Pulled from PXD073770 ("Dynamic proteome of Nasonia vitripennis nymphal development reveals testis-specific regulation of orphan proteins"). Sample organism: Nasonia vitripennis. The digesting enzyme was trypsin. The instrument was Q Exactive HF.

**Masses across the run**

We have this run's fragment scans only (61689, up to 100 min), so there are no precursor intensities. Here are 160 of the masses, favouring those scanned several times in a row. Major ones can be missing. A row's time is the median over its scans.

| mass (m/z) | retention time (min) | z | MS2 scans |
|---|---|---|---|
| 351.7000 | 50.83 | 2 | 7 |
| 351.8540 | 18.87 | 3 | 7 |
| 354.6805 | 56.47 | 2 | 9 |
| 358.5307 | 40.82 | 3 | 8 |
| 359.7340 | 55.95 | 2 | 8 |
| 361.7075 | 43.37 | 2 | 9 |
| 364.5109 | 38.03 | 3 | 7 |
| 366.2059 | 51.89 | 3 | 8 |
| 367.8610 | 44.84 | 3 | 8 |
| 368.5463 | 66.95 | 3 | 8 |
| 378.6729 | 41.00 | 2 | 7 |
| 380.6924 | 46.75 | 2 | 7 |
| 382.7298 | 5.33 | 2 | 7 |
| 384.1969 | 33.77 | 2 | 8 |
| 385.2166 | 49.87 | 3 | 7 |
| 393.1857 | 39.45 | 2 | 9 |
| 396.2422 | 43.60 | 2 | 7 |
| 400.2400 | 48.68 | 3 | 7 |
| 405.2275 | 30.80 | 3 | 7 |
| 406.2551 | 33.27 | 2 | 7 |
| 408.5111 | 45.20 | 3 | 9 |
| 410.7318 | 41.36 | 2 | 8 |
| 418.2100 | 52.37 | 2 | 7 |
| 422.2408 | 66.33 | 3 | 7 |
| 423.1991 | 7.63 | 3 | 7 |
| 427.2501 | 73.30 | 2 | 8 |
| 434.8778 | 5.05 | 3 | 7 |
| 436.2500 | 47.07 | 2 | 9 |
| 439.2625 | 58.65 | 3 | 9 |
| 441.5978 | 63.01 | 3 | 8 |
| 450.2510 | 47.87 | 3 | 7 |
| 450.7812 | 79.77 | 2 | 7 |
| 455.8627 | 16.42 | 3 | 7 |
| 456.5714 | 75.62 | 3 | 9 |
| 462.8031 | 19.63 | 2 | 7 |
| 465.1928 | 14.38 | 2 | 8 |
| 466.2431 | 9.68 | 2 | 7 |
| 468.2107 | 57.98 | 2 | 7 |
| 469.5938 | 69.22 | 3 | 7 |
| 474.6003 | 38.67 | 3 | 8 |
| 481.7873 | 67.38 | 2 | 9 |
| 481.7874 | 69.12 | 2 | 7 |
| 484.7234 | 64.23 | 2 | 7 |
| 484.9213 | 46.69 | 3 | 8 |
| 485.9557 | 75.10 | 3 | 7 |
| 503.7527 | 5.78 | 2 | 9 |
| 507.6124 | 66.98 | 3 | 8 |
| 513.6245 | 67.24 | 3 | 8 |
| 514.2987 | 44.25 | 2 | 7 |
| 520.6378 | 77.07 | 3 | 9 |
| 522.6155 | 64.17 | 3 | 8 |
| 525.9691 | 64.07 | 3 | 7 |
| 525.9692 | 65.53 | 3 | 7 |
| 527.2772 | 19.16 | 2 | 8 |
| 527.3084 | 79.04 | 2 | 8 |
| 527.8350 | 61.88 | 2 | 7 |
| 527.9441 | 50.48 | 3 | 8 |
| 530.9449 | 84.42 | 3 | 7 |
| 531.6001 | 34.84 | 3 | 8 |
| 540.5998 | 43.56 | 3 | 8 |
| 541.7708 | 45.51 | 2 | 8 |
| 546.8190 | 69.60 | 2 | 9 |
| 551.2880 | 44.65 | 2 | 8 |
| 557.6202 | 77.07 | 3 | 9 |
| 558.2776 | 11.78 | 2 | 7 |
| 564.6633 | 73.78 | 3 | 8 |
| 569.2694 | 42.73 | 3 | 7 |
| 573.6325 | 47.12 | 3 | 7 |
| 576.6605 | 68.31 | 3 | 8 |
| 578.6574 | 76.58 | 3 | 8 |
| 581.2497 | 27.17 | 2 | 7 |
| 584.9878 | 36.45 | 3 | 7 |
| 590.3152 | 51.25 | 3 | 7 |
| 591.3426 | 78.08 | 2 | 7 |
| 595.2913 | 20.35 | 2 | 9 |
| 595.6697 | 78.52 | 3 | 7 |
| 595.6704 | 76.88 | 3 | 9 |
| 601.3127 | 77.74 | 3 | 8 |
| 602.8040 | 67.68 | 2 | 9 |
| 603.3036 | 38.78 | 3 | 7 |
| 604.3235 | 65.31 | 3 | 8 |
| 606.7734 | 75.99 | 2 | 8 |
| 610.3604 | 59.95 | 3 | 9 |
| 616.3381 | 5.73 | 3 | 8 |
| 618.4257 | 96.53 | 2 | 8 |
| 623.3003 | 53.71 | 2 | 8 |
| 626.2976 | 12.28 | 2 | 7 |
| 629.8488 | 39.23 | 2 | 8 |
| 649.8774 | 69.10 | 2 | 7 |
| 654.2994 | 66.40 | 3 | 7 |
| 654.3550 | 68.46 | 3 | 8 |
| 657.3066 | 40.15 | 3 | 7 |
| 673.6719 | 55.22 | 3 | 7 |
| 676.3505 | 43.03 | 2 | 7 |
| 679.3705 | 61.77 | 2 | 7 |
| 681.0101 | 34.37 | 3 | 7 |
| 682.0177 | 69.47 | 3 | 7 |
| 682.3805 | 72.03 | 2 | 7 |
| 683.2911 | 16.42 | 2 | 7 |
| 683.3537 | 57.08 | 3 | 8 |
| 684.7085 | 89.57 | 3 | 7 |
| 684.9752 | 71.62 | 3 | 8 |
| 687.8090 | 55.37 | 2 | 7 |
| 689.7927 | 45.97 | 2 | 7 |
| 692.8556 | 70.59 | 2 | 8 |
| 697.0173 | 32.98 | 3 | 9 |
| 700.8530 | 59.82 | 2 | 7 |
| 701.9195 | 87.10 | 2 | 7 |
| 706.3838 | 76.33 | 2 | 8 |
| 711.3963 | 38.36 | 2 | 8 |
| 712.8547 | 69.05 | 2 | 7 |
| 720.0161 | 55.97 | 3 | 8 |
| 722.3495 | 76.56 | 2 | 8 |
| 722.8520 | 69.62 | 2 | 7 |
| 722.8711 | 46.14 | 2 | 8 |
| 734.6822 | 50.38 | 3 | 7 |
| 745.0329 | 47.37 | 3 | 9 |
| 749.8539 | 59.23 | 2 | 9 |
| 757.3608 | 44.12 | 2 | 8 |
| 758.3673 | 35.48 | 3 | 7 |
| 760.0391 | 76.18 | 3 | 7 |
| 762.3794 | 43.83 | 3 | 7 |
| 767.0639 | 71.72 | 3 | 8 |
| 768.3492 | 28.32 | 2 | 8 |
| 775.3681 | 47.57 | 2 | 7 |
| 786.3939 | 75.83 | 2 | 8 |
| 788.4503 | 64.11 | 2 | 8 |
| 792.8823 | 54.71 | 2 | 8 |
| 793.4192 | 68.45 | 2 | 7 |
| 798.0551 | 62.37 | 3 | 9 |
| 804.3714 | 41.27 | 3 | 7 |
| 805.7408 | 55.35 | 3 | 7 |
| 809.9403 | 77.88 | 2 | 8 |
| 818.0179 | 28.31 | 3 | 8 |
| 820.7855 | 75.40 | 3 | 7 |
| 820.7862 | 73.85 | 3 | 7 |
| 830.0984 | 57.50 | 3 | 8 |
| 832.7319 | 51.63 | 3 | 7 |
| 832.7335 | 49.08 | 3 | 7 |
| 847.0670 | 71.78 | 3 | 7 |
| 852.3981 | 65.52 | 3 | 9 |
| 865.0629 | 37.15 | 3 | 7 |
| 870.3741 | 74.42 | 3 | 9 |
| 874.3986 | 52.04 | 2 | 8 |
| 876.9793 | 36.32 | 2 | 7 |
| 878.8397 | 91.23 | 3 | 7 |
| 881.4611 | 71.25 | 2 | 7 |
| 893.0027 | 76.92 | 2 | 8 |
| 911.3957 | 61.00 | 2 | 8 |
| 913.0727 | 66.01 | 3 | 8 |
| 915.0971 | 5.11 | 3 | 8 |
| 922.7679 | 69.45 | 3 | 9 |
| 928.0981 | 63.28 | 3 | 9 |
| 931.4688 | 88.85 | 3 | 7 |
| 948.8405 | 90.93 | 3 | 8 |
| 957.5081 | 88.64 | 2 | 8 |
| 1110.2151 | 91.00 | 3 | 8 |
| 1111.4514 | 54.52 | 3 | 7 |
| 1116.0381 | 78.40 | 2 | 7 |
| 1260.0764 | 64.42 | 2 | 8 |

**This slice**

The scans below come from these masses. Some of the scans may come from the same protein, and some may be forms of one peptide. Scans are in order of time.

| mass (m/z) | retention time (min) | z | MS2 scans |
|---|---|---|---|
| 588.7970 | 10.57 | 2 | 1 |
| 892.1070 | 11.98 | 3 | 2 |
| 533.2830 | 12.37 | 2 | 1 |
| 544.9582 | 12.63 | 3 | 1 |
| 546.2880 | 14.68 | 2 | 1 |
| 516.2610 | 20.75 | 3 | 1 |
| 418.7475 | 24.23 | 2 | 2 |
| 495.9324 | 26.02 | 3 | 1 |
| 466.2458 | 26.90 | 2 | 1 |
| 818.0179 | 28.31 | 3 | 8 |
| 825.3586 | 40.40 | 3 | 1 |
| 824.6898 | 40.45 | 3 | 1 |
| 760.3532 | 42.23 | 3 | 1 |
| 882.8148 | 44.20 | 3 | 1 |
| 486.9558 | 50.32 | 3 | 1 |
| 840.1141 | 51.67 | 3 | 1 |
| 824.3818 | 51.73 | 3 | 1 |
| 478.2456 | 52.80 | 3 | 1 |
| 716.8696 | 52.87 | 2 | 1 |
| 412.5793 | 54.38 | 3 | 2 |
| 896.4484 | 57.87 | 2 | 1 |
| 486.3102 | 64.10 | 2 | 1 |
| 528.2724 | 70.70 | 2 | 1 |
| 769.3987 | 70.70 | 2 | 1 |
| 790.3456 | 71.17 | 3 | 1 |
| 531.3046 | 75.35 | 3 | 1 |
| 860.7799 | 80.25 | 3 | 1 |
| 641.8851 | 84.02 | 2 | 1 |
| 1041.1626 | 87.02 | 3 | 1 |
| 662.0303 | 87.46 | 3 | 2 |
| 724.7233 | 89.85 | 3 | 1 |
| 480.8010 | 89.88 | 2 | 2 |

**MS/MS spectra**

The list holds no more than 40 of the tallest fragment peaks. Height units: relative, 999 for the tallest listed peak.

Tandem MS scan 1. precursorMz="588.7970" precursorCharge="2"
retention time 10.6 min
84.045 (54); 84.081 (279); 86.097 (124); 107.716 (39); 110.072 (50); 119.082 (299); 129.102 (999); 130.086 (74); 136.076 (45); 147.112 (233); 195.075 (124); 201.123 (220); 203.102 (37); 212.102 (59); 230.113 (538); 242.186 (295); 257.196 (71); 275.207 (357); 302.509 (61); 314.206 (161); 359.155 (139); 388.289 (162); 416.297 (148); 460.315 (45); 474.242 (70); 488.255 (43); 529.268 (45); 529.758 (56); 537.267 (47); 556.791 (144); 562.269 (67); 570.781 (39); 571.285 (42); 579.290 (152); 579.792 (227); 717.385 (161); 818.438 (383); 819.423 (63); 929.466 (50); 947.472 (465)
Match: TQETGEDLRK, probability 0.99
Source protein: Signal transducer and activator of transcription (100121885, A0A7M7QWY5)
Fragment matches:
y1 147.112
y3 416.297
y6 717.385
y7 818.438
y8 947.472
y8²⁺ 474.242
b2 230.113
b3 359.155
y1-H2O 129.102
y1-NH3 130.086
y8-H2O 929.466
y9-H2O²⁺ 529.268
y9-NH3²⁺ 529.758
b2-H2O 212.102
precursor-H2O²⁺ 579.792
immonium E-H2O 84.045
immonium K-NH3 84.081
immonium L/I 86.097

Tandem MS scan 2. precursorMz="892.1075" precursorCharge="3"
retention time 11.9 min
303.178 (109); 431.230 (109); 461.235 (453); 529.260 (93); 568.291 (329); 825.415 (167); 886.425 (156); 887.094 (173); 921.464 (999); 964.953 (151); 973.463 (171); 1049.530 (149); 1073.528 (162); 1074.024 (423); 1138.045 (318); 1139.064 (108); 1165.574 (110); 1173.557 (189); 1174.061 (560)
Match: AEKAESIQQQQQQQQPQQHQQR, probability 0.90
Source protein: Chitin-binding type-2 domain-containing protein (A0A7M7LVA6)
Fragment matches:
y2 303.178
y3 431.230
y4 568.291
y7 921.464
y7²⁺ 461.235
y8 1049.530
y15²⁺ 973.463
y17²⁺ 1073.528
y18²⁺ 1138.045
y19²⁺ 1173.557
y20³⁺ 825.415
b5 529.260
y15-NH3²⁺ 964.953
precursor-NH3³⁺ 886.425

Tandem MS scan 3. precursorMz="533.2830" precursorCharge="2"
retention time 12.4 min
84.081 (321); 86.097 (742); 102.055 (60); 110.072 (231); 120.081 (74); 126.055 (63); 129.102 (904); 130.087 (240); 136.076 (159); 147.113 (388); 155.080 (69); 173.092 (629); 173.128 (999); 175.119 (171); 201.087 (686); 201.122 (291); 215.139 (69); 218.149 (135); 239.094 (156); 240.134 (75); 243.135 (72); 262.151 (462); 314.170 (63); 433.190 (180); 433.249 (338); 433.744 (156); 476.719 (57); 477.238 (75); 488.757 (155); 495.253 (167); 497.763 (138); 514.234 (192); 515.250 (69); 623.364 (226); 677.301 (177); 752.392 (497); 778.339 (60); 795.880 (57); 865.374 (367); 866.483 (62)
Match: AEIEKNYAK, probability 0.99
Source protein: Protein kinase C and casein kinase substrate in neurons protein 2 (100121912, A0A7M7HB75)
Fragment matches:
y1 147.113
y2 218.149
y4 495.253
y6 752.392
y8²⁺ 497.763
b2 201.087
b3 314.170
y1-H2O 129.102
y1-NH3 130.087
y2-NH3 201.122
y8-H2O²⁺ 488.757
a2 173.092
int. EI-CO 215.139
int. EI 243.135
immonium K-NH3 84.081
immonium L/I 86.097
immonium E 102.055
immonium Y 136.076

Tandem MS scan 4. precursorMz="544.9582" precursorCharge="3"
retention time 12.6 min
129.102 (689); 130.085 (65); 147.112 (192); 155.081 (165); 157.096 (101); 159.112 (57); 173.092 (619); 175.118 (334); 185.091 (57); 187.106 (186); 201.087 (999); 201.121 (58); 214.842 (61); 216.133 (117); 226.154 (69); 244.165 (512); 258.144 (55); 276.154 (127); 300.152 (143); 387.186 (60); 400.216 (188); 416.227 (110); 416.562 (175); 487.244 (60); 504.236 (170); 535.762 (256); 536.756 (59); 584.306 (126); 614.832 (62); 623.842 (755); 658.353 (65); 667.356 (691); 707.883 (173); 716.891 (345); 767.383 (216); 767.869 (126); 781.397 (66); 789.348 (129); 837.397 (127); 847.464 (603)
Match: AEVSPSSKPYSQKPK, probability 0.90
Source protein: Chitin-binding type-2 domain-containing protein (A0A7M7LVA6)
Fragment matches:
y1 147.112
y2 244.165
y7 847.464
y11²⁺ 623.842
y12²⁺ 667.356
y13²⁺ 716.891
b2 201.087
b3 300.152
b4 387.186
y1-H2O 129.102
y1-NH3 130.085
y2-H2O 226.154
y11-H2O²⁺ 614.832
y12-H2O²⁺ 658.353
y13-H2O²⁺ 707.883
a2 173.092
int. SP-CO 157.096
int. VS-CO 159.112
int. SP 185.091
int. VS 187.106
int. SK 216.133
int. PSSK 400.216

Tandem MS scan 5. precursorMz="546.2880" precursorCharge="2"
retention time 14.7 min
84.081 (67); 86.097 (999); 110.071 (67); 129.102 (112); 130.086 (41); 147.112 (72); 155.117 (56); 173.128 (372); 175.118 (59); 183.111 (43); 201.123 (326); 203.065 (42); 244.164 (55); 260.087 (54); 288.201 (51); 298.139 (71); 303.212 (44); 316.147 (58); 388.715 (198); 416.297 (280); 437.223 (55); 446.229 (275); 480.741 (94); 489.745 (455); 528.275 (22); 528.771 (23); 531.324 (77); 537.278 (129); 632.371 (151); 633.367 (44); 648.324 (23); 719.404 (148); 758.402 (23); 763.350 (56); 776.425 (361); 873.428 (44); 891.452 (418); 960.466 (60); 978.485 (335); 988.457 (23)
Match: LSDGSTDLRK, probability 0.99
Source protein: Citrate synthase (A0A7M7QBU2)
Fragment matches:
y1 147.112
y2 303.212
y3 416.297
y4 531.324
y5 632.371
y6 719.404
y7 776.425
y7²⁺ 388.715
y8 891.452
y8²⁺ 446.229
y9 978.485
y9²⁺ 489.745
b2 201.123
b3 316.147
y1-H2O 129.102
y1-NH3 130.086
y8-H2O²⁺ 437.223
y9-H2O 960.466
y9-H2O²⁺ 480.741
b2-H2O 183.111
b3-H2O 298.139
a2 173.128
precursor-H2O²⁺ 537.278
int. SD 203.065
int. SDG 260.087
immonium K-NH3 84.081
immonium L/I 86.097

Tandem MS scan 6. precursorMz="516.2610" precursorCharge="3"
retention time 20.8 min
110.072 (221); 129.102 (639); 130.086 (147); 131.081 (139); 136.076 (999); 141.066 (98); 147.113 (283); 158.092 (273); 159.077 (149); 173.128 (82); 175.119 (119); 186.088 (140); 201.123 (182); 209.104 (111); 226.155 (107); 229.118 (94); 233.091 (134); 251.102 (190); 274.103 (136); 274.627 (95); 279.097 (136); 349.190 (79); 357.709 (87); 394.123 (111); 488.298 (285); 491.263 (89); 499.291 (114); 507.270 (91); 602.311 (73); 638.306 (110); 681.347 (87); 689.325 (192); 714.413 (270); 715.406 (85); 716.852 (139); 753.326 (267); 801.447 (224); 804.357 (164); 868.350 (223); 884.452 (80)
Match: NASADSSLSPDQVKK, probability 0.90
Source protein: a variant or close relative of Protein kinase C and casein kinase substrate in neurons protein 2 (100121912, A0A7M7HB75)
Fragment matches:
y1 147.113
y6 714.413
y6²⁺ 357.709
y7 801.447
y11²⁺ 602.311
y13²⁺ 681.347
b2 186.088
y1-H2O 129.102
y1-NH3 130.086
a2 158.092
int. SAD 274.103
Apparently also in the isolation window: YDDM[Oxidation]AAAMK/2 at m/z 516.21, with b2 279.097, y3 349.190, b3 394.123, y5 491.263, y7 753.326, y8 868.350

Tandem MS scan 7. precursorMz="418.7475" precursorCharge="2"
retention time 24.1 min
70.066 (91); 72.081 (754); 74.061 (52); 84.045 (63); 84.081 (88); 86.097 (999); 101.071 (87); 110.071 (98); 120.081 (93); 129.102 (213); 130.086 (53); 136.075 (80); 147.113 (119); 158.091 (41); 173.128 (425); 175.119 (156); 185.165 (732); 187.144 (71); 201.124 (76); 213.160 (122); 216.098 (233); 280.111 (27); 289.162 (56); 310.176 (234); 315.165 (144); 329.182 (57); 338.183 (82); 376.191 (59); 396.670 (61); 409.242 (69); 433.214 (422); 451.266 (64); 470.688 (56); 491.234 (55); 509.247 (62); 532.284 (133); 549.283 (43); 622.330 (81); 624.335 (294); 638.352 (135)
Match: LVSQVYK, probability 0.95
Source protein: Citrate synthase (A0A7M7QBU2)
Fragment matches:
y1 147.113
y2 310.176
y3 409.242
y5 624.335
b2 213.160
y1-H2O 129.102
y1-NH3 130.086
a2 185.165
int. SQ 216.098
int. VSQ 315.165
immonium V 72.081
immonium Q-NH3 84.045
immonium K-NH3 84.081
immonium L/I 86.097
immonium Q 101.071
immonium Y 136.075

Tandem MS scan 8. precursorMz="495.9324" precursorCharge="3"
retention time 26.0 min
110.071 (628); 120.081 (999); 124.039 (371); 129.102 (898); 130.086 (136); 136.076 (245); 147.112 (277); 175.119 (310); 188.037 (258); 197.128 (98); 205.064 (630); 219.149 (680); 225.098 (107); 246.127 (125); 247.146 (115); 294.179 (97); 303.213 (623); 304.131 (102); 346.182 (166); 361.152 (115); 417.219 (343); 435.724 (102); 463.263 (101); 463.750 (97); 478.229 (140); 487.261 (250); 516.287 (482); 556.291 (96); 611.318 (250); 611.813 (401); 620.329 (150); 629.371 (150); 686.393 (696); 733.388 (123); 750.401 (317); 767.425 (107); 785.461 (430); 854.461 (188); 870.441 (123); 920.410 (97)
Match: FVQLQHSDIDKR, probability 0.99
Source protein: RRM domain-containing protein (A0A7M7QBG1)
Fragment matches:
y1 175.119
y2 303.213
y6 733.388
y7 870.441
y7²⁺ 435.724
y9²⁺ 556.291
y10²⁺ 620.329
b2 247.146
b8²⁺ 478.229
y10-H2O²⁺ 611.318
y10-NH3²⁺ 611.813
a2 219.149
int. HS 225.098
immonium H 110.071
immonium F 120.081
Apparently also in the isolation window: GM[Oxidation]VGIVAGGGR/2 at m/z 495.26, with b2 205.064, b3 304.131, y4 346.182, b4 361.152, y5 417.219, y6 516.287, y7 629.371, y8 686.393, y9 785.461

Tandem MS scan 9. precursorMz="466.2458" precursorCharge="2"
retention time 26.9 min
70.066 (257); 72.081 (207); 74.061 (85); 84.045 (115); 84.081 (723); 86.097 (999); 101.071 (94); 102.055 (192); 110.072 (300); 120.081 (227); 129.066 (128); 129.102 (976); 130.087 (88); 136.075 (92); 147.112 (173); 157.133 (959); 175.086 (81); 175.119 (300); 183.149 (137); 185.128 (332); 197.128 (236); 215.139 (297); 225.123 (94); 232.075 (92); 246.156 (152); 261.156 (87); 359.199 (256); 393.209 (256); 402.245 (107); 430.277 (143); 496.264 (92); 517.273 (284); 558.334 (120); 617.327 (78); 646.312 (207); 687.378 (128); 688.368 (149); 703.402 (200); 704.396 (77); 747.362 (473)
Match: ALTEDNLR, probability 0.98
Source protein: Signal transducer and activator of transcription (100121885, A0A7M7QWY5)
Fragment matches:
y1 175.119
y3 402.245
y4 517.273
y5 646.312
y6 747.362
b2 185.128
a2 157.133
immonium T 74.061
immonium E-H2O 84.045
immonium L/I 86.097
immonium E 102.055

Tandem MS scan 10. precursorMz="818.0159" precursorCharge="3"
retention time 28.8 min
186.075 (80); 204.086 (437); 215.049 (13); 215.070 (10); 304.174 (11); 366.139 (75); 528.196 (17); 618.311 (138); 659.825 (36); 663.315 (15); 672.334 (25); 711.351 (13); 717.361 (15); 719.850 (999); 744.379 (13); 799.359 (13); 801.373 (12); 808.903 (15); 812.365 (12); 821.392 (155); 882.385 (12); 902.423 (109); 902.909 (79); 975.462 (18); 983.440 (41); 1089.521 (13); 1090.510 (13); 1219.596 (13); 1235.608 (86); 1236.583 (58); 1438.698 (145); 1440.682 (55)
Match: unidentified

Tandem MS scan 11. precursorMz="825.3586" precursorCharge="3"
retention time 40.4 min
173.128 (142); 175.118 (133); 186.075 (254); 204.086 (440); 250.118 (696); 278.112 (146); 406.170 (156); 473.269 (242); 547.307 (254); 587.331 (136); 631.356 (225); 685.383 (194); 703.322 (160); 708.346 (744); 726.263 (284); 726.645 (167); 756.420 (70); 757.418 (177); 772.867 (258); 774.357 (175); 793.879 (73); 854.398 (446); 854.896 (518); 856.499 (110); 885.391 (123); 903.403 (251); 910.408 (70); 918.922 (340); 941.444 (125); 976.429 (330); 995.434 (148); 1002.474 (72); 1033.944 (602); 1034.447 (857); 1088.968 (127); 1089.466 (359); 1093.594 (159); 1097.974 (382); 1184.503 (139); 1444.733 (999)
Match: NYQDDEYEPASEIESDRQQR with an M+2 precursor, probability 0.90
Source protein: Chitin-binding type-2 domain-containing protein (A0A7M7LVA6)
Fragment matches:
y1 175.118
y4 587.331
y12²⁺ 708.346
y13²⁺ 772.867
y14²⁺ 854.398
y15²⁺ 918.922
y16²⁺ 976.429
y17²⁺ 1033.944
y18²⁺ 1097.974
b2 278.112
b3 406.170
y15-NH3²⁺ 910.408
y18-H2O²⁺ 1088.968
y18-NH3²⁺ 1089.466
a2 250.118
y14²⁺+i 854.896
y17²⁺+i 1034.447

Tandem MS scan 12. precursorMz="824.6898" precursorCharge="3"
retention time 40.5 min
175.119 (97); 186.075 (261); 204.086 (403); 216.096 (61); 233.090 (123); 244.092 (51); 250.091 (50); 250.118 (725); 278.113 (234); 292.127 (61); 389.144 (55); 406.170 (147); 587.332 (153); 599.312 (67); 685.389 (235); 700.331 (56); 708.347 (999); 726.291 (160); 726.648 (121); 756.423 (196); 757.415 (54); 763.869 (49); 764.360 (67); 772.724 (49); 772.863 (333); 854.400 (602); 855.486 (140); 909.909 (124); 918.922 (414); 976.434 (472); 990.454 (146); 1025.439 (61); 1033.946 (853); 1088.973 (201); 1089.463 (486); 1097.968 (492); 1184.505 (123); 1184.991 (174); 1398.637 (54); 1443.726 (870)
Match: NYQDDEYEPASEIESDRQQR, probability 0.90
Source protein: Chitin-binding type-2 domain-containing protein (A0A7M7LVA6)
Fragment matches:
y1 175.119
y4 587.332
y12²⁺ 708.347
y13²⁺ 772.863
y14²⁺ 854.400
y15²⁺ 918.922
y16²⁺ 976.434
y17²⁺ 1033.946
y18²⁺ 1097.968
b2 278.113
b3 406.170
y13-H2O²⁺ 763.869
y13-NH3²⁺ 764.360
y15-H2O²⁺ 909.909
y17-NH3²⁺ 1025.439
y18-H2O²⁺ 1088.973
y18-NH3²⁺ 1089.463
b3-NH3 389.144
a2 250.118
int. QD-CO 216.096
int. QD 244.092
int. YQ 292.127

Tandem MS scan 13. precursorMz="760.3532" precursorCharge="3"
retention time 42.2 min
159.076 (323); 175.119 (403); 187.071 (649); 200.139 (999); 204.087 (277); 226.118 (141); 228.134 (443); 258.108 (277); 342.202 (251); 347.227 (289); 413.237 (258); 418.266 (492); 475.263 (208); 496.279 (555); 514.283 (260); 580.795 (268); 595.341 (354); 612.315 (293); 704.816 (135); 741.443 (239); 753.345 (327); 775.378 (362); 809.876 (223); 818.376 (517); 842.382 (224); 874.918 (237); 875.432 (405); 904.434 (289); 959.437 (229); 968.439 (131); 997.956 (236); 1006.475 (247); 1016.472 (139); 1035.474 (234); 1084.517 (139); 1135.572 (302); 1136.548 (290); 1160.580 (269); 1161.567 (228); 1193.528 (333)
Match: GEASGEILNNTGTMEYHQATR, probability 0.99
Source protein: Signal transducer and activator of transcription (100121885, A0A7M7QWY5)
Fragment matches:
y1 175.119
y4 475.263
y5 612.315
y6 775.378
y7 904.434
y8 1035.474
y10 1193.528
y12²⁺ 704.816
y14²⁺ 818.376
y15²⁺ 874.918
b2 187.071
b3 258.108
y14-NH3²⁺ 809.876
y17-NH3²⁺ 959.437
b10-NH3 968.439
a2 159.076
int. GEIL 413.237

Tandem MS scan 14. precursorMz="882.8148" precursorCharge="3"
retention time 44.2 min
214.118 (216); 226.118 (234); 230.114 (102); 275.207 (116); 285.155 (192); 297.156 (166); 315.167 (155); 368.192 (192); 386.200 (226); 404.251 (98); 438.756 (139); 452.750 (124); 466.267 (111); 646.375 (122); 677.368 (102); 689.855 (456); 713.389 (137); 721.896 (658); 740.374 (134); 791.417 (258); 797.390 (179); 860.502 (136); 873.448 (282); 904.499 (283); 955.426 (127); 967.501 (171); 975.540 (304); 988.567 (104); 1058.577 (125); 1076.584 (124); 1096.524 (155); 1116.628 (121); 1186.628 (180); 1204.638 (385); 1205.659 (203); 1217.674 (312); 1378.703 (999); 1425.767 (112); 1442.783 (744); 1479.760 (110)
Match: LNAHLQNIATQPQTQQTIEIEKK, probability 0.99
Source protein: Signal transducer and activator of transcription (100121885, A0A7M7QWY5)
Fragment matches:
y2 275.207
y3 404.251
y5 646.375
y7 860.502
y8 988.567
y9 1116.628
y10 1217.674
y12 1442.783
y12²⁺ 721.896
b6 677.368
b7 791.417
b8 904.499
b8²⁺ 452.750
b9 975.540
b10 1076.584
b11 1204.638
b21²⁺ 1186.628
y12-NH3 1425.767
y12-NH3²⁺ 713.389
b10-H2O 1058.577
int. QP 226.118
int. TQ 230.114
Apparently also in the isolation window: AAAATPGKEAVAMETFAK/2 at m/z 882.45, with b3 214.118, b4 285.155, b5 386.200, y4 466.267, y7 797.390, y13 1378.703

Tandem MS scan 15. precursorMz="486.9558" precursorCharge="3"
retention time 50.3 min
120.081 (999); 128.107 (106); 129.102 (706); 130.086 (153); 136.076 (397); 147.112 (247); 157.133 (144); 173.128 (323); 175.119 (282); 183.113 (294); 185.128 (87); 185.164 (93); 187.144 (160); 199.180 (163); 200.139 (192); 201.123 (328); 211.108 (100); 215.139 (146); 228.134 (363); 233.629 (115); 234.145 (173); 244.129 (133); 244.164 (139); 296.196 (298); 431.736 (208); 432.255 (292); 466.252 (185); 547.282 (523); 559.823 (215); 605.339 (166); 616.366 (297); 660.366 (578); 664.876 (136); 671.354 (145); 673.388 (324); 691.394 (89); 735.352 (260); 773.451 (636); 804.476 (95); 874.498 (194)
Match: LNLADKLKDTISK, probability 0.99
Source protein: Signal transducer and activator of transcription (100121885, A0A7M7QWY5)
Fragment matches:
y1 147.112
y2 234.145
y6 691.394
y7 804.476
y10²⁺ 559.823
y11²⁺ 616.366
y12²⁺ 673.388
b2 228.134
y1-H2O 129.102
y1-NH3 130.086
y12-NH3²⁺ 664.876
b2-NH3 211.108
a2 200.139

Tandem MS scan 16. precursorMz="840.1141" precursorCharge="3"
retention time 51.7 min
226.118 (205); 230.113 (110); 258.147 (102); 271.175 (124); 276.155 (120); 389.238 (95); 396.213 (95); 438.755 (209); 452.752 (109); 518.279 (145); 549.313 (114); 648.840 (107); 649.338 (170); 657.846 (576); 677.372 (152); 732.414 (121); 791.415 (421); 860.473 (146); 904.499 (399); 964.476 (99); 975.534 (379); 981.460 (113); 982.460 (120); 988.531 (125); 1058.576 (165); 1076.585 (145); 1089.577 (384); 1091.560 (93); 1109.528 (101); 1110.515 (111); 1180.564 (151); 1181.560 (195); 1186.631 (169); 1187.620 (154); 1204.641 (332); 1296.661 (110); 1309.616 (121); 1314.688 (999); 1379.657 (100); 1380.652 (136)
Relative to scan 14, the neutral mass is about 128.10 Da lighter. Recurring here: scan 14's b6, b7, b8, b8²⁺, b9, b10 and b11. Shifted by that mass: scan 14's y3 to 276.155 (y2 here), y5 to 518.279 (y4 here), y7 to 732.414 (y6 here), y8 to 860.473 (y7 here), y9 to 988.531 (y8 here).
Match: LNAHLQNIATQPQTQQTIEIEK, probability 0.99
Source protein: Signal transducer and activator of transcription (100121885, A0A7M7QWY5)
Fragment matches:
y2 276.155
y3 389.238
y4 518.279
y6 732.414
y7 860.473
y8 988.531
y9 1089.577
y11 1314.688
y11²⁺ 657.846
b5 549.313
b6 677.372
b7 791.415
b7²⁺ 396.213
b8 904.499
b8²⁺ 452.752
b9 975.534
b10 1076.585
b11 1204.641
y2-H2O 258.147
y11-H2O²⁺ 648.840
y11-NH3²⁺ 649.338
b10-H2O 1058.576
b11-NH3 1187.620
a3 271.175
int. QP 226.118
int. TQ 230.113

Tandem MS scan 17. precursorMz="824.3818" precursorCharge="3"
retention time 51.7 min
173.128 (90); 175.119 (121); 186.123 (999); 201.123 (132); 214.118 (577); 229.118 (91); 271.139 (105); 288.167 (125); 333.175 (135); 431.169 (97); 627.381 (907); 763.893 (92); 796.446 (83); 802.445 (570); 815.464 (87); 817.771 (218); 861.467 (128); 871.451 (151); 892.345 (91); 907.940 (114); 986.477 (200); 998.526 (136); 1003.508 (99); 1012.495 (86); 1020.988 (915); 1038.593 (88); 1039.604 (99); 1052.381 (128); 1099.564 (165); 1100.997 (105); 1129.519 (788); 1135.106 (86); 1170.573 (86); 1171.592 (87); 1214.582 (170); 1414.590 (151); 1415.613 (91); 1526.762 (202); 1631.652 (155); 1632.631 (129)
Match: NVGC[Carbamidomethyl]PENSSPSKDIDEDPLLER, probability 0.99
Source protein: Chitin-binding type-2 domain-containing protein (A0A7M7LVA6)
Fragment matches:
y1 175.119
y5 627.381
y7 871.451
y8 986.477
y9 1099.564
y10 1214.582
y13 1526.762
y13²⁺ 763.893
y16²⁺ 907.940
y18²⁺ 1020.988
y19²⁺ 1100.997
y20²⁺ 1129.519
b2 214.118
b3 271.139
b4 431.169
a2 186.123
int. DI 229.118
Apparently also in the isolation window: VTPQRTEIILM[Oxidation]ATHTQSVLGEK/3 at m/z 823.44, with b2 201.123, y3 333.175, y8 861.467, y9 998.526, b9 1038.593

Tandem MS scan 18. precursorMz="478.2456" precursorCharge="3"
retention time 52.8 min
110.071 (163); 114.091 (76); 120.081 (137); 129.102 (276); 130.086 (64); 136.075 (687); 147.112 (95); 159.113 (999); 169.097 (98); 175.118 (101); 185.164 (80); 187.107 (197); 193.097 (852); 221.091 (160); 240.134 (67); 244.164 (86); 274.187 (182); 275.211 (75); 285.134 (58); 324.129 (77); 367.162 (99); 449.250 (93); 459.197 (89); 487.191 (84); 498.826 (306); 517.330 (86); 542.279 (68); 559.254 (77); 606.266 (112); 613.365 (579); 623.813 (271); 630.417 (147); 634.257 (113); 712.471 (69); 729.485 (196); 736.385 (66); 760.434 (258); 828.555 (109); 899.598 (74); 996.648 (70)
Match: SVYGEHFPIEVR, probability 0.99
Source protein: Signal transducer and activator of transcription (100121885, A0A7M7QWY5)
Fragment matches:
y1 175.118
y2 274.187
y5 613.365
y6 760.434
y7²⁺ 449.250
y9²⁺ 542.279
y10²⁺ 623.813
b2 187.107
b2-H2O 169.097
a2 159.113
int. HF 285.134
int. GEH 324.129
int. YGEH 487.191
immonium H 110.071
immonium F 120.081
immonium Y 136.075
Apparently also in the isolation window: GYESPAVVILEKK/3 at m/z 478.27, with y1 147.112, b2 221.091, y4 517.330, y5 630.417, y6 729.485, y7 828.555, y9 996.648

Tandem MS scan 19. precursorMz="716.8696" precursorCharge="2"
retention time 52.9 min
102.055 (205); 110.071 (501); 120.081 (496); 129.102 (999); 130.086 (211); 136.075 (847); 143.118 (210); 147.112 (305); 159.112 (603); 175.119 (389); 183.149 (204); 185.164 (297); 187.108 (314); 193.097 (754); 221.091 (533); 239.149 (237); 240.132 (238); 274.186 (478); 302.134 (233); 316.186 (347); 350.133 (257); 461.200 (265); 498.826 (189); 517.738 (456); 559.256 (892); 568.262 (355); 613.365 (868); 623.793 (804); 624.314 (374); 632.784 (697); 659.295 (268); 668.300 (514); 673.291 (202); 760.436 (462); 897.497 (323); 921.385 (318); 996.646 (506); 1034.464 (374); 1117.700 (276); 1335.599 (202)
Same neutral mass as scan 18, at another charge and at about the same time. Recurring here: scan 18's b2, y1, y2, y5 and y6.
Match: SVYGEHFPIEVR, probability 0.90
Source protein: Signal transducer and activator of transcription (100121885, A0A7M7QWY5)
Fragment matches:
y1 175.119
y2 274.186
y5 613.365
y6 760.436
y7 897.497
b2 187.108
b6 673.291
a2 159.112
int. YGE 350.133
immonium E 102.055
immonium H 110.071
immonium F 120.081
immonium Y 136.075

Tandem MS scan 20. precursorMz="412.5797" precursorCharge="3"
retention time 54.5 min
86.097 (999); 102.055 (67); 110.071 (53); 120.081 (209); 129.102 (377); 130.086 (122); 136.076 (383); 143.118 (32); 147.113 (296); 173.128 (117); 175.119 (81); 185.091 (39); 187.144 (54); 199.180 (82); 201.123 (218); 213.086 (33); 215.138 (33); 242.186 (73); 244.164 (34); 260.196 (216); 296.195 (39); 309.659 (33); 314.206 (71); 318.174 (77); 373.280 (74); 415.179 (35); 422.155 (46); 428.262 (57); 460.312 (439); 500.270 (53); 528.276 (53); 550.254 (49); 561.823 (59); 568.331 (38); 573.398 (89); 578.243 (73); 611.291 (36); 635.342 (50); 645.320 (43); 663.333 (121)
Match: LKEEYLSLIK, probability 0.99
Source protein: Ubiquitin-fold modifier-conjugating enzyme 1 (A0A7M6UUY4)
Fragment matches:
y1 147.113
y2 260.196
y3 373.280
y3²⁺ 187.144
y4 460.312
y5 573.398
y9²⁺ 561.823
b2 242.186
b4 500.270
b5 663.333
y1-H2O 129.102
y1-NH3 130.086
b5-H2O 645.320
a5 635.342
int. LS-CO 173.128
int. LS 201.123
int. LSL-H2O 296.195
int. LSL 314.206
int. EEY 422.155
int. KEEY 550.254
immonium L/I 86.097
immonium E 102.055
immonium Y 136.076

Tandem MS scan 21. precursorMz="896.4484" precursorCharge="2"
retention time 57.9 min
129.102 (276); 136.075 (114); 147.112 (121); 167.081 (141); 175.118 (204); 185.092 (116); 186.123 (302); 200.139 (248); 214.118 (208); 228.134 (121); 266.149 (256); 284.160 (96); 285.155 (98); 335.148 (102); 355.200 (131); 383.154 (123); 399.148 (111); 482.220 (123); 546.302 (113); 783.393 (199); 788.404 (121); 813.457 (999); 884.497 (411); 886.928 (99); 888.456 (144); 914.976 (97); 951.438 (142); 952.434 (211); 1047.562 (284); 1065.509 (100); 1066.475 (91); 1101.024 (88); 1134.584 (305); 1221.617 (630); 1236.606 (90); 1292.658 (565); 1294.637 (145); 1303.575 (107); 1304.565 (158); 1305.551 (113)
Match: DTPSVASSYAPGLGQSVR, probability 0.99
Source protein: Signal transducer and activator of transcription (100121885, A0A7M7QWY5)
Fragment matches:
y1 175.118
y5 546.302
y8 813.457
y9 884.497
y10 1047.562
y11 1134.584
y12 1221.617
y13 1292.658
y16²⁺ 788.404
b4-H2O 383.154
b5-H2O 482.220
int. PS-H2O 167.081
int. PS 185.092
int. GLG 228.134
int. PSV-H2O 266.149
int. PSV 284.160
int. PSVA 355.200
immonium Y 136.075

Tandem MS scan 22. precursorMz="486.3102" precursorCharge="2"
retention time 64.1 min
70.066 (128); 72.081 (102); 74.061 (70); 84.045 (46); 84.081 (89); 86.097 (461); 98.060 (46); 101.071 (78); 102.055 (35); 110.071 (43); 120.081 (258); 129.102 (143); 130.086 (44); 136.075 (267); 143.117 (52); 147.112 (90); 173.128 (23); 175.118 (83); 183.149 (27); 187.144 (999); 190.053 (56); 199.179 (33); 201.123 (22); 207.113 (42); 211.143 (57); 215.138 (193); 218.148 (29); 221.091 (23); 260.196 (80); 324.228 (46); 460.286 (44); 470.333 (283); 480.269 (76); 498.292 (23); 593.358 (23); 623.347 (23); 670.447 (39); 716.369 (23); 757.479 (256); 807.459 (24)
Match: TLSSIPLLK, probability 0.99
Source protein: Ubiquitin-fold modifier-conjugating enzyme 1 (A0A7M6UUY4)
Fragment matches:
y1 147.112
y2 260.196
y4 470.333
y6 670.447
y7 757.479
b2 215.138
y1-H2O 129.102
y1-NH3 130.086
a1 74.061
a2 187.144
int. LS-CO 173.128
int. IP-CO 183.149
int. LS 201.123
int. IP 211.143
int. IPL 324.228
immonium P 70.066
immonium K-NH3 84.081
immonium L/I 86.097

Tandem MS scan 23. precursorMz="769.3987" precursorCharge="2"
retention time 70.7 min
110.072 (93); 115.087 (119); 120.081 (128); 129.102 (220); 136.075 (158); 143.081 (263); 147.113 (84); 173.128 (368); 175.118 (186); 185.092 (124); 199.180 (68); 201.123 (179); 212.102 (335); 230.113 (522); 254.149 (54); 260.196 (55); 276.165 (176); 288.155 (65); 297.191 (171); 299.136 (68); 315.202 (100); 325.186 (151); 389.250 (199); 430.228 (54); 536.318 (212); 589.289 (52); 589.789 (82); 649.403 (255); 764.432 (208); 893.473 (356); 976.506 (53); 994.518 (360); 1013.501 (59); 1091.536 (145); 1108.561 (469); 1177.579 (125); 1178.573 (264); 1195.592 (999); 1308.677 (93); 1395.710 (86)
Match: AASLSNTEDLFLTR, probability 0.99
Source protein: Signal transducer and activator of transcription (100121885, A0A7M7QWY5)
Fragment matches:
y1 175.118
y2 276.165
y3 389.250
y4 536.318
y5 649.403
y6 764.432
y7 893.473
y8 994.518
y9 1108.561
y10 1195.592
y11 1308.677
y12 1395.710
b2 143.081
b3 230.113
b5 430.228
y8-H2O 976.506
y9-NH3 1091.536
y10-H2O 1177.579
y10-NH3 1178.573
y10-H2O²⁺ 589.289
y10-NH3²⁺ 589.789
b3-H2O 212.102
b4-H2O 325.186
a2 115.087
int. SL-CO 173.128
int. SL 201.123
int. SLS 288.155
immonium F 120.081

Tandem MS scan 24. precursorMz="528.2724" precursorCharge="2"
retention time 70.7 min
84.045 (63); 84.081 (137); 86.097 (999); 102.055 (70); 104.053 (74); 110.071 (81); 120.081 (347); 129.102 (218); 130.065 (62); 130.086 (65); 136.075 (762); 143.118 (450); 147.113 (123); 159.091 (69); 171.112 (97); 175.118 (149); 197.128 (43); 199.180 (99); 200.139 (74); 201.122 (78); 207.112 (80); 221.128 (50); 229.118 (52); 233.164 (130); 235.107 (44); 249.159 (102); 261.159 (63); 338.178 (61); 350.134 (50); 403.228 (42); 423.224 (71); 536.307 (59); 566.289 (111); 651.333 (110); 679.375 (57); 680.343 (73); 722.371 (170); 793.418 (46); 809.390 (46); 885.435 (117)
Match: GLYADLFEK, probability 0.99
Source protein: Chitin-binding type-2 domain-containing protein (A0A7M7LVA6)
Fragment matches:
y1 147.113
y3 423.224
y4 536.307
y5 651.333
y6 722.371
y7 885.435
b2 171.112
y1-H2O 129.102
y1-NH3 130.086
a2 143.118
int. DL-CO 201.122
int. YA-CO 207.112
int. DL 229.118
int. LF-CO 233.164
int. YA 235.107
int. LF 261.159
int. YAD 350.134
immonium E-H2O 84.045
immonium K-NH3 84.081
immonium L/I 86.097
immonium E 102.055
immonium F 120.081
immonium Y 136.075

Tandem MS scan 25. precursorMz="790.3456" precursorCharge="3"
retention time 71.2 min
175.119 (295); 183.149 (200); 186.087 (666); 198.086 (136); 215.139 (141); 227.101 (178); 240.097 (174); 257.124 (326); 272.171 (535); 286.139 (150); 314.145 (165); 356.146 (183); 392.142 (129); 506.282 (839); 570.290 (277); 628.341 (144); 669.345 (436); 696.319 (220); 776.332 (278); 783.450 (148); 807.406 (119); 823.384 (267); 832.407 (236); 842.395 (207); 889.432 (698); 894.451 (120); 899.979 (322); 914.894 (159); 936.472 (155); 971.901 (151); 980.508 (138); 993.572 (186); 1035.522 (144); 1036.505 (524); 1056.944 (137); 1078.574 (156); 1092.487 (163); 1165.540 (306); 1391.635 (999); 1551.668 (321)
Match: NAAGLDFEC[Carbamidomethyl]PEEFGYYPHPR, probability 0.99
Source protein: Chitin-binding type-2 domain-containing protein (A0A7M7LVA6)
Fragment matches:
y1 175.119
y2 272.171
y4 506.282
y5 669.345
y6 832.407
y7 889.432
y8 1036.505
y9 1165.540
y11 1391.635
y11²⁺ 696.319
y12 1551.668
y12²⁺ 776.332
y15²⁺ 971.901
b2 186.087
b3 257.124
b4 314.145
b3-NH3 240.097
int. PE 227.101
int. GLD 286.139
int. PEE 356.146
int. DFE 392.142

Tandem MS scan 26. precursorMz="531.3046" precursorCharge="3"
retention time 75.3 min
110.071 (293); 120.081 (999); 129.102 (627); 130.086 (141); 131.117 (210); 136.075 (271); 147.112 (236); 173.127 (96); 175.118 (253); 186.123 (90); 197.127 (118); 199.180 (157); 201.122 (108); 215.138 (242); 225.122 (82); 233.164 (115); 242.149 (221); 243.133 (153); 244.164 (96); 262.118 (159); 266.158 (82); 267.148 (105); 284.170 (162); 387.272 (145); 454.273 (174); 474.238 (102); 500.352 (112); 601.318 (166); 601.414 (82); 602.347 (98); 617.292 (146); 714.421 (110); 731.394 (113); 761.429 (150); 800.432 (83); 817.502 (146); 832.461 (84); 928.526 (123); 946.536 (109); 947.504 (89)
Match: LQFFKDVLFGIHK, probability 0.99
Source protein: Protein kinase C and casein kinase substrate in neurons protein 2 (100121912, A0A7M7HB75)
Fragment matches:
y1 147.112
y2 284.170
y4 454.273
y6 714.421
y8 928.526
y10²⁺ 602.347
b2 242.149
y1-H2O 129.102
y1-NH3 130.086
y2-H2O 266.158
y2-NH3 267.148
y12-NH3²⁺ 731.394
b2-NH3 225.122
immonium H 110.071
immonium F 120.081

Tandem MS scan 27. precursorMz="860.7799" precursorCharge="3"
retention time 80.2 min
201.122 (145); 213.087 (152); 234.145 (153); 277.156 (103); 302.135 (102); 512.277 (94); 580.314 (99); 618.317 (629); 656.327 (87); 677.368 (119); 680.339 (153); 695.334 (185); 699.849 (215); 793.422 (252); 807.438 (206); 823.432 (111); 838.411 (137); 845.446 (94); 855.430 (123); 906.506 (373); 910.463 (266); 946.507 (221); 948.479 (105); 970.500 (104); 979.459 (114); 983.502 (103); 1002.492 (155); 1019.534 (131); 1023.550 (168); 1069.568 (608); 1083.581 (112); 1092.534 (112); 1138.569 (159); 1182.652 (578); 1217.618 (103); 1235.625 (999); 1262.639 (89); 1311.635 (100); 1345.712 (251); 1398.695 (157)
Match: VSDLQHLLYLYPDLSKDQAFSK, probability 0.99
Source protein: Signal transducer and activator of transcription (100121885, A0A7M7QWY5)
Fragment matches:
y2 234.145
y5 580.314
y6 695.334
y7 823.432
y8 910.463
y9 1023.550
y9²⁺ 512.277
y10 1138.569
y11 1235.625
y11²⁺ 618.317
y12 1398.695
y12²⁺ 699.849
y17²⁺ 1019.534
b3 302.135
b6 680.339
b7 793.422
b8 906.506
b9 1069.568
b10 1182.652
b11 1345.712
b21²⁺ 1217.618
int. LS 201.122
int. PD 213.087
int. LY 277.156
int. PDLSKD 656.327

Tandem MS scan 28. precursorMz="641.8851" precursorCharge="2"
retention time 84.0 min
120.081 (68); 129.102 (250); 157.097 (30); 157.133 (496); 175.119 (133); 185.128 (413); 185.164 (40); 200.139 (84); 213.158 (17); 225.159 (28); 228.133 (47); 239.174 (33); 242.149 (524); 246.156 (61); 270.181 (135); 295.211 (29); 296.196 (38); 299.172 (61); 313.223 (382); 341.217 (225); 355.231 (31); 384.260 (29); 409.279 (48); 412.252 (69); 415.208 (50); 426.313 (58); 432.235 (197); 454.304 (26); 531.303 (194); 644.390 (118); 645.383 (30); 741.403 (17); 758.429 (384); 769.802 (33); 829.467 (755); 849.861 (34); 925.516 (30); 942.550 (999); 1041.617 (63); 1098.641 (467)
Match: ALGVLANLVWAR, probability 0.99
Source protein: Citrate synthase (A0A7M7QBU2)
Fragment matches:
y1 175.119
y2 246.156
y3 432.235
y4 531.303
y5 644.390
y6 758.429
y7 829.467
y8 942.550
y9 1041.617
y10 1098.641
b2 185.128
b3 242.149
b4 341.217
b5 454.304
y3-NH3 415.208
y6-NH3 741.403
y8-NH3 925.516
a2 157.133
a4 313.223
int. GV-CO 129.102
int. GV 157.097
int. VL-CO 185.164
int. NL-CO 200.139
int. VL 213.158
int. NL 228.133
int. LGV 270.181
int. LAN 299.172
int. LANL 412.252

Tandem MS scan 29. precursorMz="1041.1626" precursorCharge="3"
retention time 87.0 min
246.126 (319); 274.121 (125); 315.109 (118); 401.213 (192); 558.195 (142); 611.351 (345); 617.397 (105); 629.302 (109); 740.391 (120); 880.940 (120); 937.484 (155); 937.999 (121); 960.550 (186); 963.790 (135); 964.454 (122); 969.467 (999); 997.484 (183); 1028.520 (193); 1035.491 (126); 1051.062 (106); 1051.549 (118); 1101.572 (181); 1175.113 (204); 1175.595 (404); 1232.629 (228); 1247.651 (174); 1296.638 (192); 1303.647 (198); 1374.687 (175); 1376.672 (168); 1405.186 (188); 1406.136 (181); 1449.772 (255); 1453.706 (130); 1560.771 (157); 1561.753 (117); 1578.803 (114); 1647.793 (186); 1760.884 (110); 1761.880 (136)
Match: GGTPGC[Carbamidomethyl]QDFTNLLLSWAQFC[Carbamidomethyl]KEPLPER, probability 0.99
Source protein: Signal transducer and activator of transcription (100121885, A0A7M7QWY5)
Fragment matches:
y3 401.213
y5 611.351
y6 740.391
y8 1028.520
y9 1175.595
y10 1303.647
y11 1374.687
y12 1560.771
y13 1647.793
y14 1760.884
y14²⁺ 880.940
y15²⁺ 937.484
y17²⁺ 1051.062
y18²⁺ 1101.572
y19²⁺ 1175.113
y20²⁺ 1232.629
y21²⁺ 1296.638
y22²⁺ 1376.672
y23²⁺ 1405.186
y24²⁺ 1453.706
y24³⁺ 969.467
b15 1561.753
precursor-NH3³⁺ 1035.491
int. SW-CO 246.126
int. SW 274.121
y14+i 1761.880

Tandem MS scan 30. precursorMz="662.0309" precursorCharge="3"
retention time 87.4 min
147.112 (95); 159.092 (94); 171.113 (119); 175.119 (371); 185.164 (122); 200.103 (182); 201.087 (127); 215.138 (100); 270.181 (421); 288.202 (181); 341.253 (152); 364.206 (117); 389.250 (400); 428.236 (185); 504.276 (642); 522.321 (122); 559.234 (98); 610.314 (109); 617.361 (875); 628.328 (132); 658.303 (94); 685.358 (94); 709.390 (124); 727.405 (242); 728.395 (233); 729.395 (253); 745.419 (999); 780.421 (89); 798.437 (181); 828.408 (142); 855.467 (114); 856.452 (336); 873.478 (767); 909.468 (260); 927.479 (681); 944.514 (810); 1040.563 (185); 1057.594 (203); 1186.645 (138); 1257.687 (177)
Match: VGLVGDSVAEIAQQLDTLR, probability 0.99
Source protein: Signal transducer and activator of transcription (100121885, A0A7M7QWY5)
Fragment matches:
y1 175.119
y2 288.202
y3 389.250
y4 504.276
y5 617.361
y6 745.419
y7 873.478
y8 944.514
y9 1057.594
y10 1186.645
y11 1257.687
b3 270.181
b7 628.328
b8 727.405
b9 798.437
b10 927.479
b11 1040.563
y6-NH3 728.395
y6-H2O²⁺ 364.206
y7-H2O 855.467
y7-NH3 856.452
y7-H2O²⁺ 428.236
b7-H2O 610.314
b8-H2O 709.390
b9-H2O 780.421
b10-H2O 909.468
int. GL 171.113
int. AQ 200.103
int. AE 201.087
int. TL 215.138

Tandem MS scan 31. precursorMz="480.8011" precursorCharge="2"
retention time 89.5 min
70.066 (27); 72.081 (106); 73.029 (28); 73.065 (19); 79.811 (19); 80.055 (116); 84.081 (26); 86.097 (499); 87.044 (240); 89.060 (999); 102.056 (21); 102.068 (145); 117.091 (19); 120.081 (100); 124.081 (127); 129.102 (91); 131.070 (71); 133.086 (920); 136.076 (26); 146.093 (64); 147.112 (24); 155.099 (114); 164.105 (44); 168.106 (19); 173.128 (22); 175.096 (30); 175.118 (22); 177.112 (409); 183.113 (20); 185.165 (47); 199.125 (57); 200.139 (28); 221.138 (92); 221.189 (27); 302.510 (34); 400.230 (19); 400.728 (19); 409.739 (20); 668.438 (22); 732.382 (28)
Match: not identified

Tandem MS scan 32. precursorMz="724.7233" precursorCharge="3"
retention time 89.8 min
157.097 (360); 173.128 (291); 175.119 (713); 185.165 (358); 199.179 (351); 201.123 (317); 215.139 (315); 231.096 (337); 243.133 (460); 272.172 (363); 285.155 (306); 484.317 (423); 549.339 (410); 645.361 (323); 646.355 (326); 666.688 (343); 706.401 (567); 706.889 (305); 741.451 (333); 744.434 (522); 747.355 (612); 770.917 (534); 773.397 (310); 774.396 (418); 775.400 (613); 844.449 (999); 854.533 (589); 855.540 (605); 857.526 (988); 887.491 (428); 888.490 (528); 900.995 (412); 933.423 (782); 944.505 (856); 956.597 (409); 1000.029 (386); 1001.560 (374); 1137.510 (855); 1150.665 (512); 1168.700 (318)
Match: GVQSLFENFGHVLQQVLTR, probability 0.99
Source protein: oligopeptidase A (A0A7M7G3R9)
Fragment matches:
y1 175.119
y6 744.434
y7 857.526
y8 956.597
y10 1150.665
y12²⁺ 706.401
y13²⁺ 770.917
y14²⁺ 844.449
y15²⁺ 900.995
y16²⁺ 944.505
b2 157.097
b3 285.155
y17-NH3²⁺ 1000.029

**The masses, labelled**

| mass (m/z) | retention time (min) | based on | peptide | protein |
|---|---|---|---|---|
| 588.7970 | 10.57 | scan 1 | TQETGEDLRK | Signal transducer and activator of transcription (A0A7M7QWY5) |
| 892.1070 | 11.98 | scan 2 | AEKAESIQQQQQQQQPQQHQQR | Chitin-binding type-2 domain-containing protein (A0A7M7LVA6) |
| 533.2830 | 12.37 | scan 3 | AEIEKNYAK | Protein kinase C and casein kinase substrate in neurons protein 2 (A0A7M7HB75) |
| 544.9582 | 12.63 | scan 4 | AEVSPSSKPYSQKPK | Chitin-binding type-2 domain-containing protein (A0A7M7LVA6) |
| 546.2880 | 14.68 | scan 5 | LSDGSTDLRK | Citrate synthase (A0A7M7QBU2) |
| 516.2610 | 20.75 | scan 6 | NASADSSLSPDQVKK | a variant or close relative of Protein kinase C and casein kinase substrate in neurons protein 2 (A0A7M7HB75) |
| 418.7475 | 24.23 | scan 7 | LVSQVYK | Citrate synthase (A0A7M7QBU2) |
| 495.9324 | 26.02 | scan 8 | FVQLQHSDIDKR | RRM domain-containing protein (A0A7M7QBG1) |
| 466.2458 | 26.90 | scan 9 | ALTEDNLR | Signal transducer and activator of transcription (A0A7M7QWY5) |
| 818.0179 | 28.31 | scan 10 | unlabelled | - |
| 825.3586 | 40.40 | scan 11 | NYQDDEYEPASEIESDRQQR with an M+2 precursor | Chitin-binding type-2 domain-containing protein (A0A7M7LVA6) |
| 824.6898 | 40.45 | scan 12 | NYQDDEYEPASEIESDRQQR | Chitin-binding type-2 domain-containing protein (A0A7M7LVA6) |
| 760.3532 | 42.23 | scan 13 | GEASGEILNNTGTMEYHQATR | Signal transducer and activator of transcription (A0A7M7QWY5) |
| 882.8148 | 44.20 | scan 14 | LNAHLQNIATQPQTQQTIEIEKK | Signal transducer and activator of transcription (A0A7M7QWY5) |
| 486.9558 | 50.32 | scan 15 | LNLADKLKDTISK | Signal transducer and activator of transcription (A0A7M7QWY5) |
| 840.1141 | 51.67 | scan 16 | LNAHLQNIATQPQTQQTIEIEK | Signal transducer and activator of transcription (A0A7M7QWY5) |
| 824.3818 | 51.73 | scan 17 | NVGC[Carbamidomethyl]PENSSPSKDIDEDPLLER | Chitin-binding type-2 domain-containing protein (A0A7M7LVA6) |
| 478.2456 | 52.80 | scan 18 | SVYGEHFPIEVR | Signal transducer and activator of transcription (A0A7M7QWY5) |
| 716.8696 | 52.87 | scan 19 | SVYGEHFPIEVR | Signal transducer and activator of transcription (A0A7M7QWY5) |
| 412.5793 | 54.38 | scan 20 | LKEEYLSLIK | Ubiquitin-fold modifier-conjugating enzyme 1 (A0A7M6UUY4) |
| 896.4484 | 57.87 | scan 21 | DTPSVASSYAPGLGQSVR | Signal transducer and activator of transcription (A0A7M7QWY5) |
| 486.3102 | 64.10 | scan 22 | TLSSIPLLK | Ubiquitin-fold modifier-conjugating enzyme 1 (A0A7M6UUY4) |
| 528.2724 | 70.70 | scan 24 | GLYADLFEK | Chitin-binding type-2 domain-containing protein (A0A7M7LVA6) |
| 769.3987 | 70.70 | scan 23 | AASLSNTEDLFLTR | Signal transducer and activator of transcription (A0A7M7QWY5) |
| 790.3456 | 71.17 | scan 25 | NAAGLDFEC[Carbamidomethyl]PEEFGYYPHPR | Chitin-binding type-2 domain-containing protein (A0A7M7LVA6) |
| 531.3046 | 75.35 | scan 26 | LQFFKDVLFGIHK | Protein kinase C and casein kinase substrate in neurons protein 2 (A0A7M7HB75) |
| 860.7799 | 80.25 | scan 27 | VSDLQHLLYLYPDLSKDQAFSK | Signal transducer and activator of transcription (A0A7M7QWY5) |
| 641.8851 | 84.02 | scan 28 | ALGVLANLVWAR | Citrate synthase (A0A7M7QBU2) |
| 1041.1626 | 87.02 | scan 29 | GGTPGC[Carbamidomethyl]QDFTNLLLSWAQFC[Carbamidomethyl]KEPLPER | Signal transducer and activator of transcription (A0A7M7QWY5) |
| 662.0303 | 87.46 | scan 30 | VGLVGDSVAEIAQQLDTLR | Signal transducer and activator of transcription (A0A7M7QWY5) |
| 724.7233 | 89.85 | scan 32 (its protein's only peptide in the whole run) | GVQSLFENFGHVLQQVLTR | oligopeptidase A (A0A7M7G3R9) (rests on one peptide) |
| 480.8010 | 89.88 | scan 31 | unlabelled | - |

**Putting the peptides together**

- Scans 1, 9, 13, 14, 15, 16, 18, 19, 21, 23, 27, 29 and 30: 12 peptides of Signal transducer and activator of transcription (100121885, A0A7M7QWY5). These scans cover residues 20-31, 72-85, 139-157, 160-169, 187-209, 233-245, 399-419, 531-538, 547-573, 665-686 and 762-779 of its 825 residues.
- Scans 2, 4, 11, 12, 17, 24 and 25: 6 peptides of Chitin-binding type-2 domain-containing protein (A0A7M7LVA6). These scans cover residues 34-53, 89-132, 183-202, 323-337 and 528-536 of its 844 residues.
- Scans 3, 6 and 26: 3 peptides of Protein kinase C and casein kinase substrate in neurons protein 2 (100121912, A0A7M7HB75) or of its close relatives.
- Scans 5, 7 and 28: 3 peptides of Citrate synthase (A0A7M7QBU2). These scans cover residues 25-34, 375-381 and 428-439 of its 463 residues.
- Scans 20 and 22: 2 peptides of Ubiquitin-fold modifier-conjugating enzyme 1 (A0A7M6UUY4). These scans cover residues 9-17 and 32-41 of its 168 residues.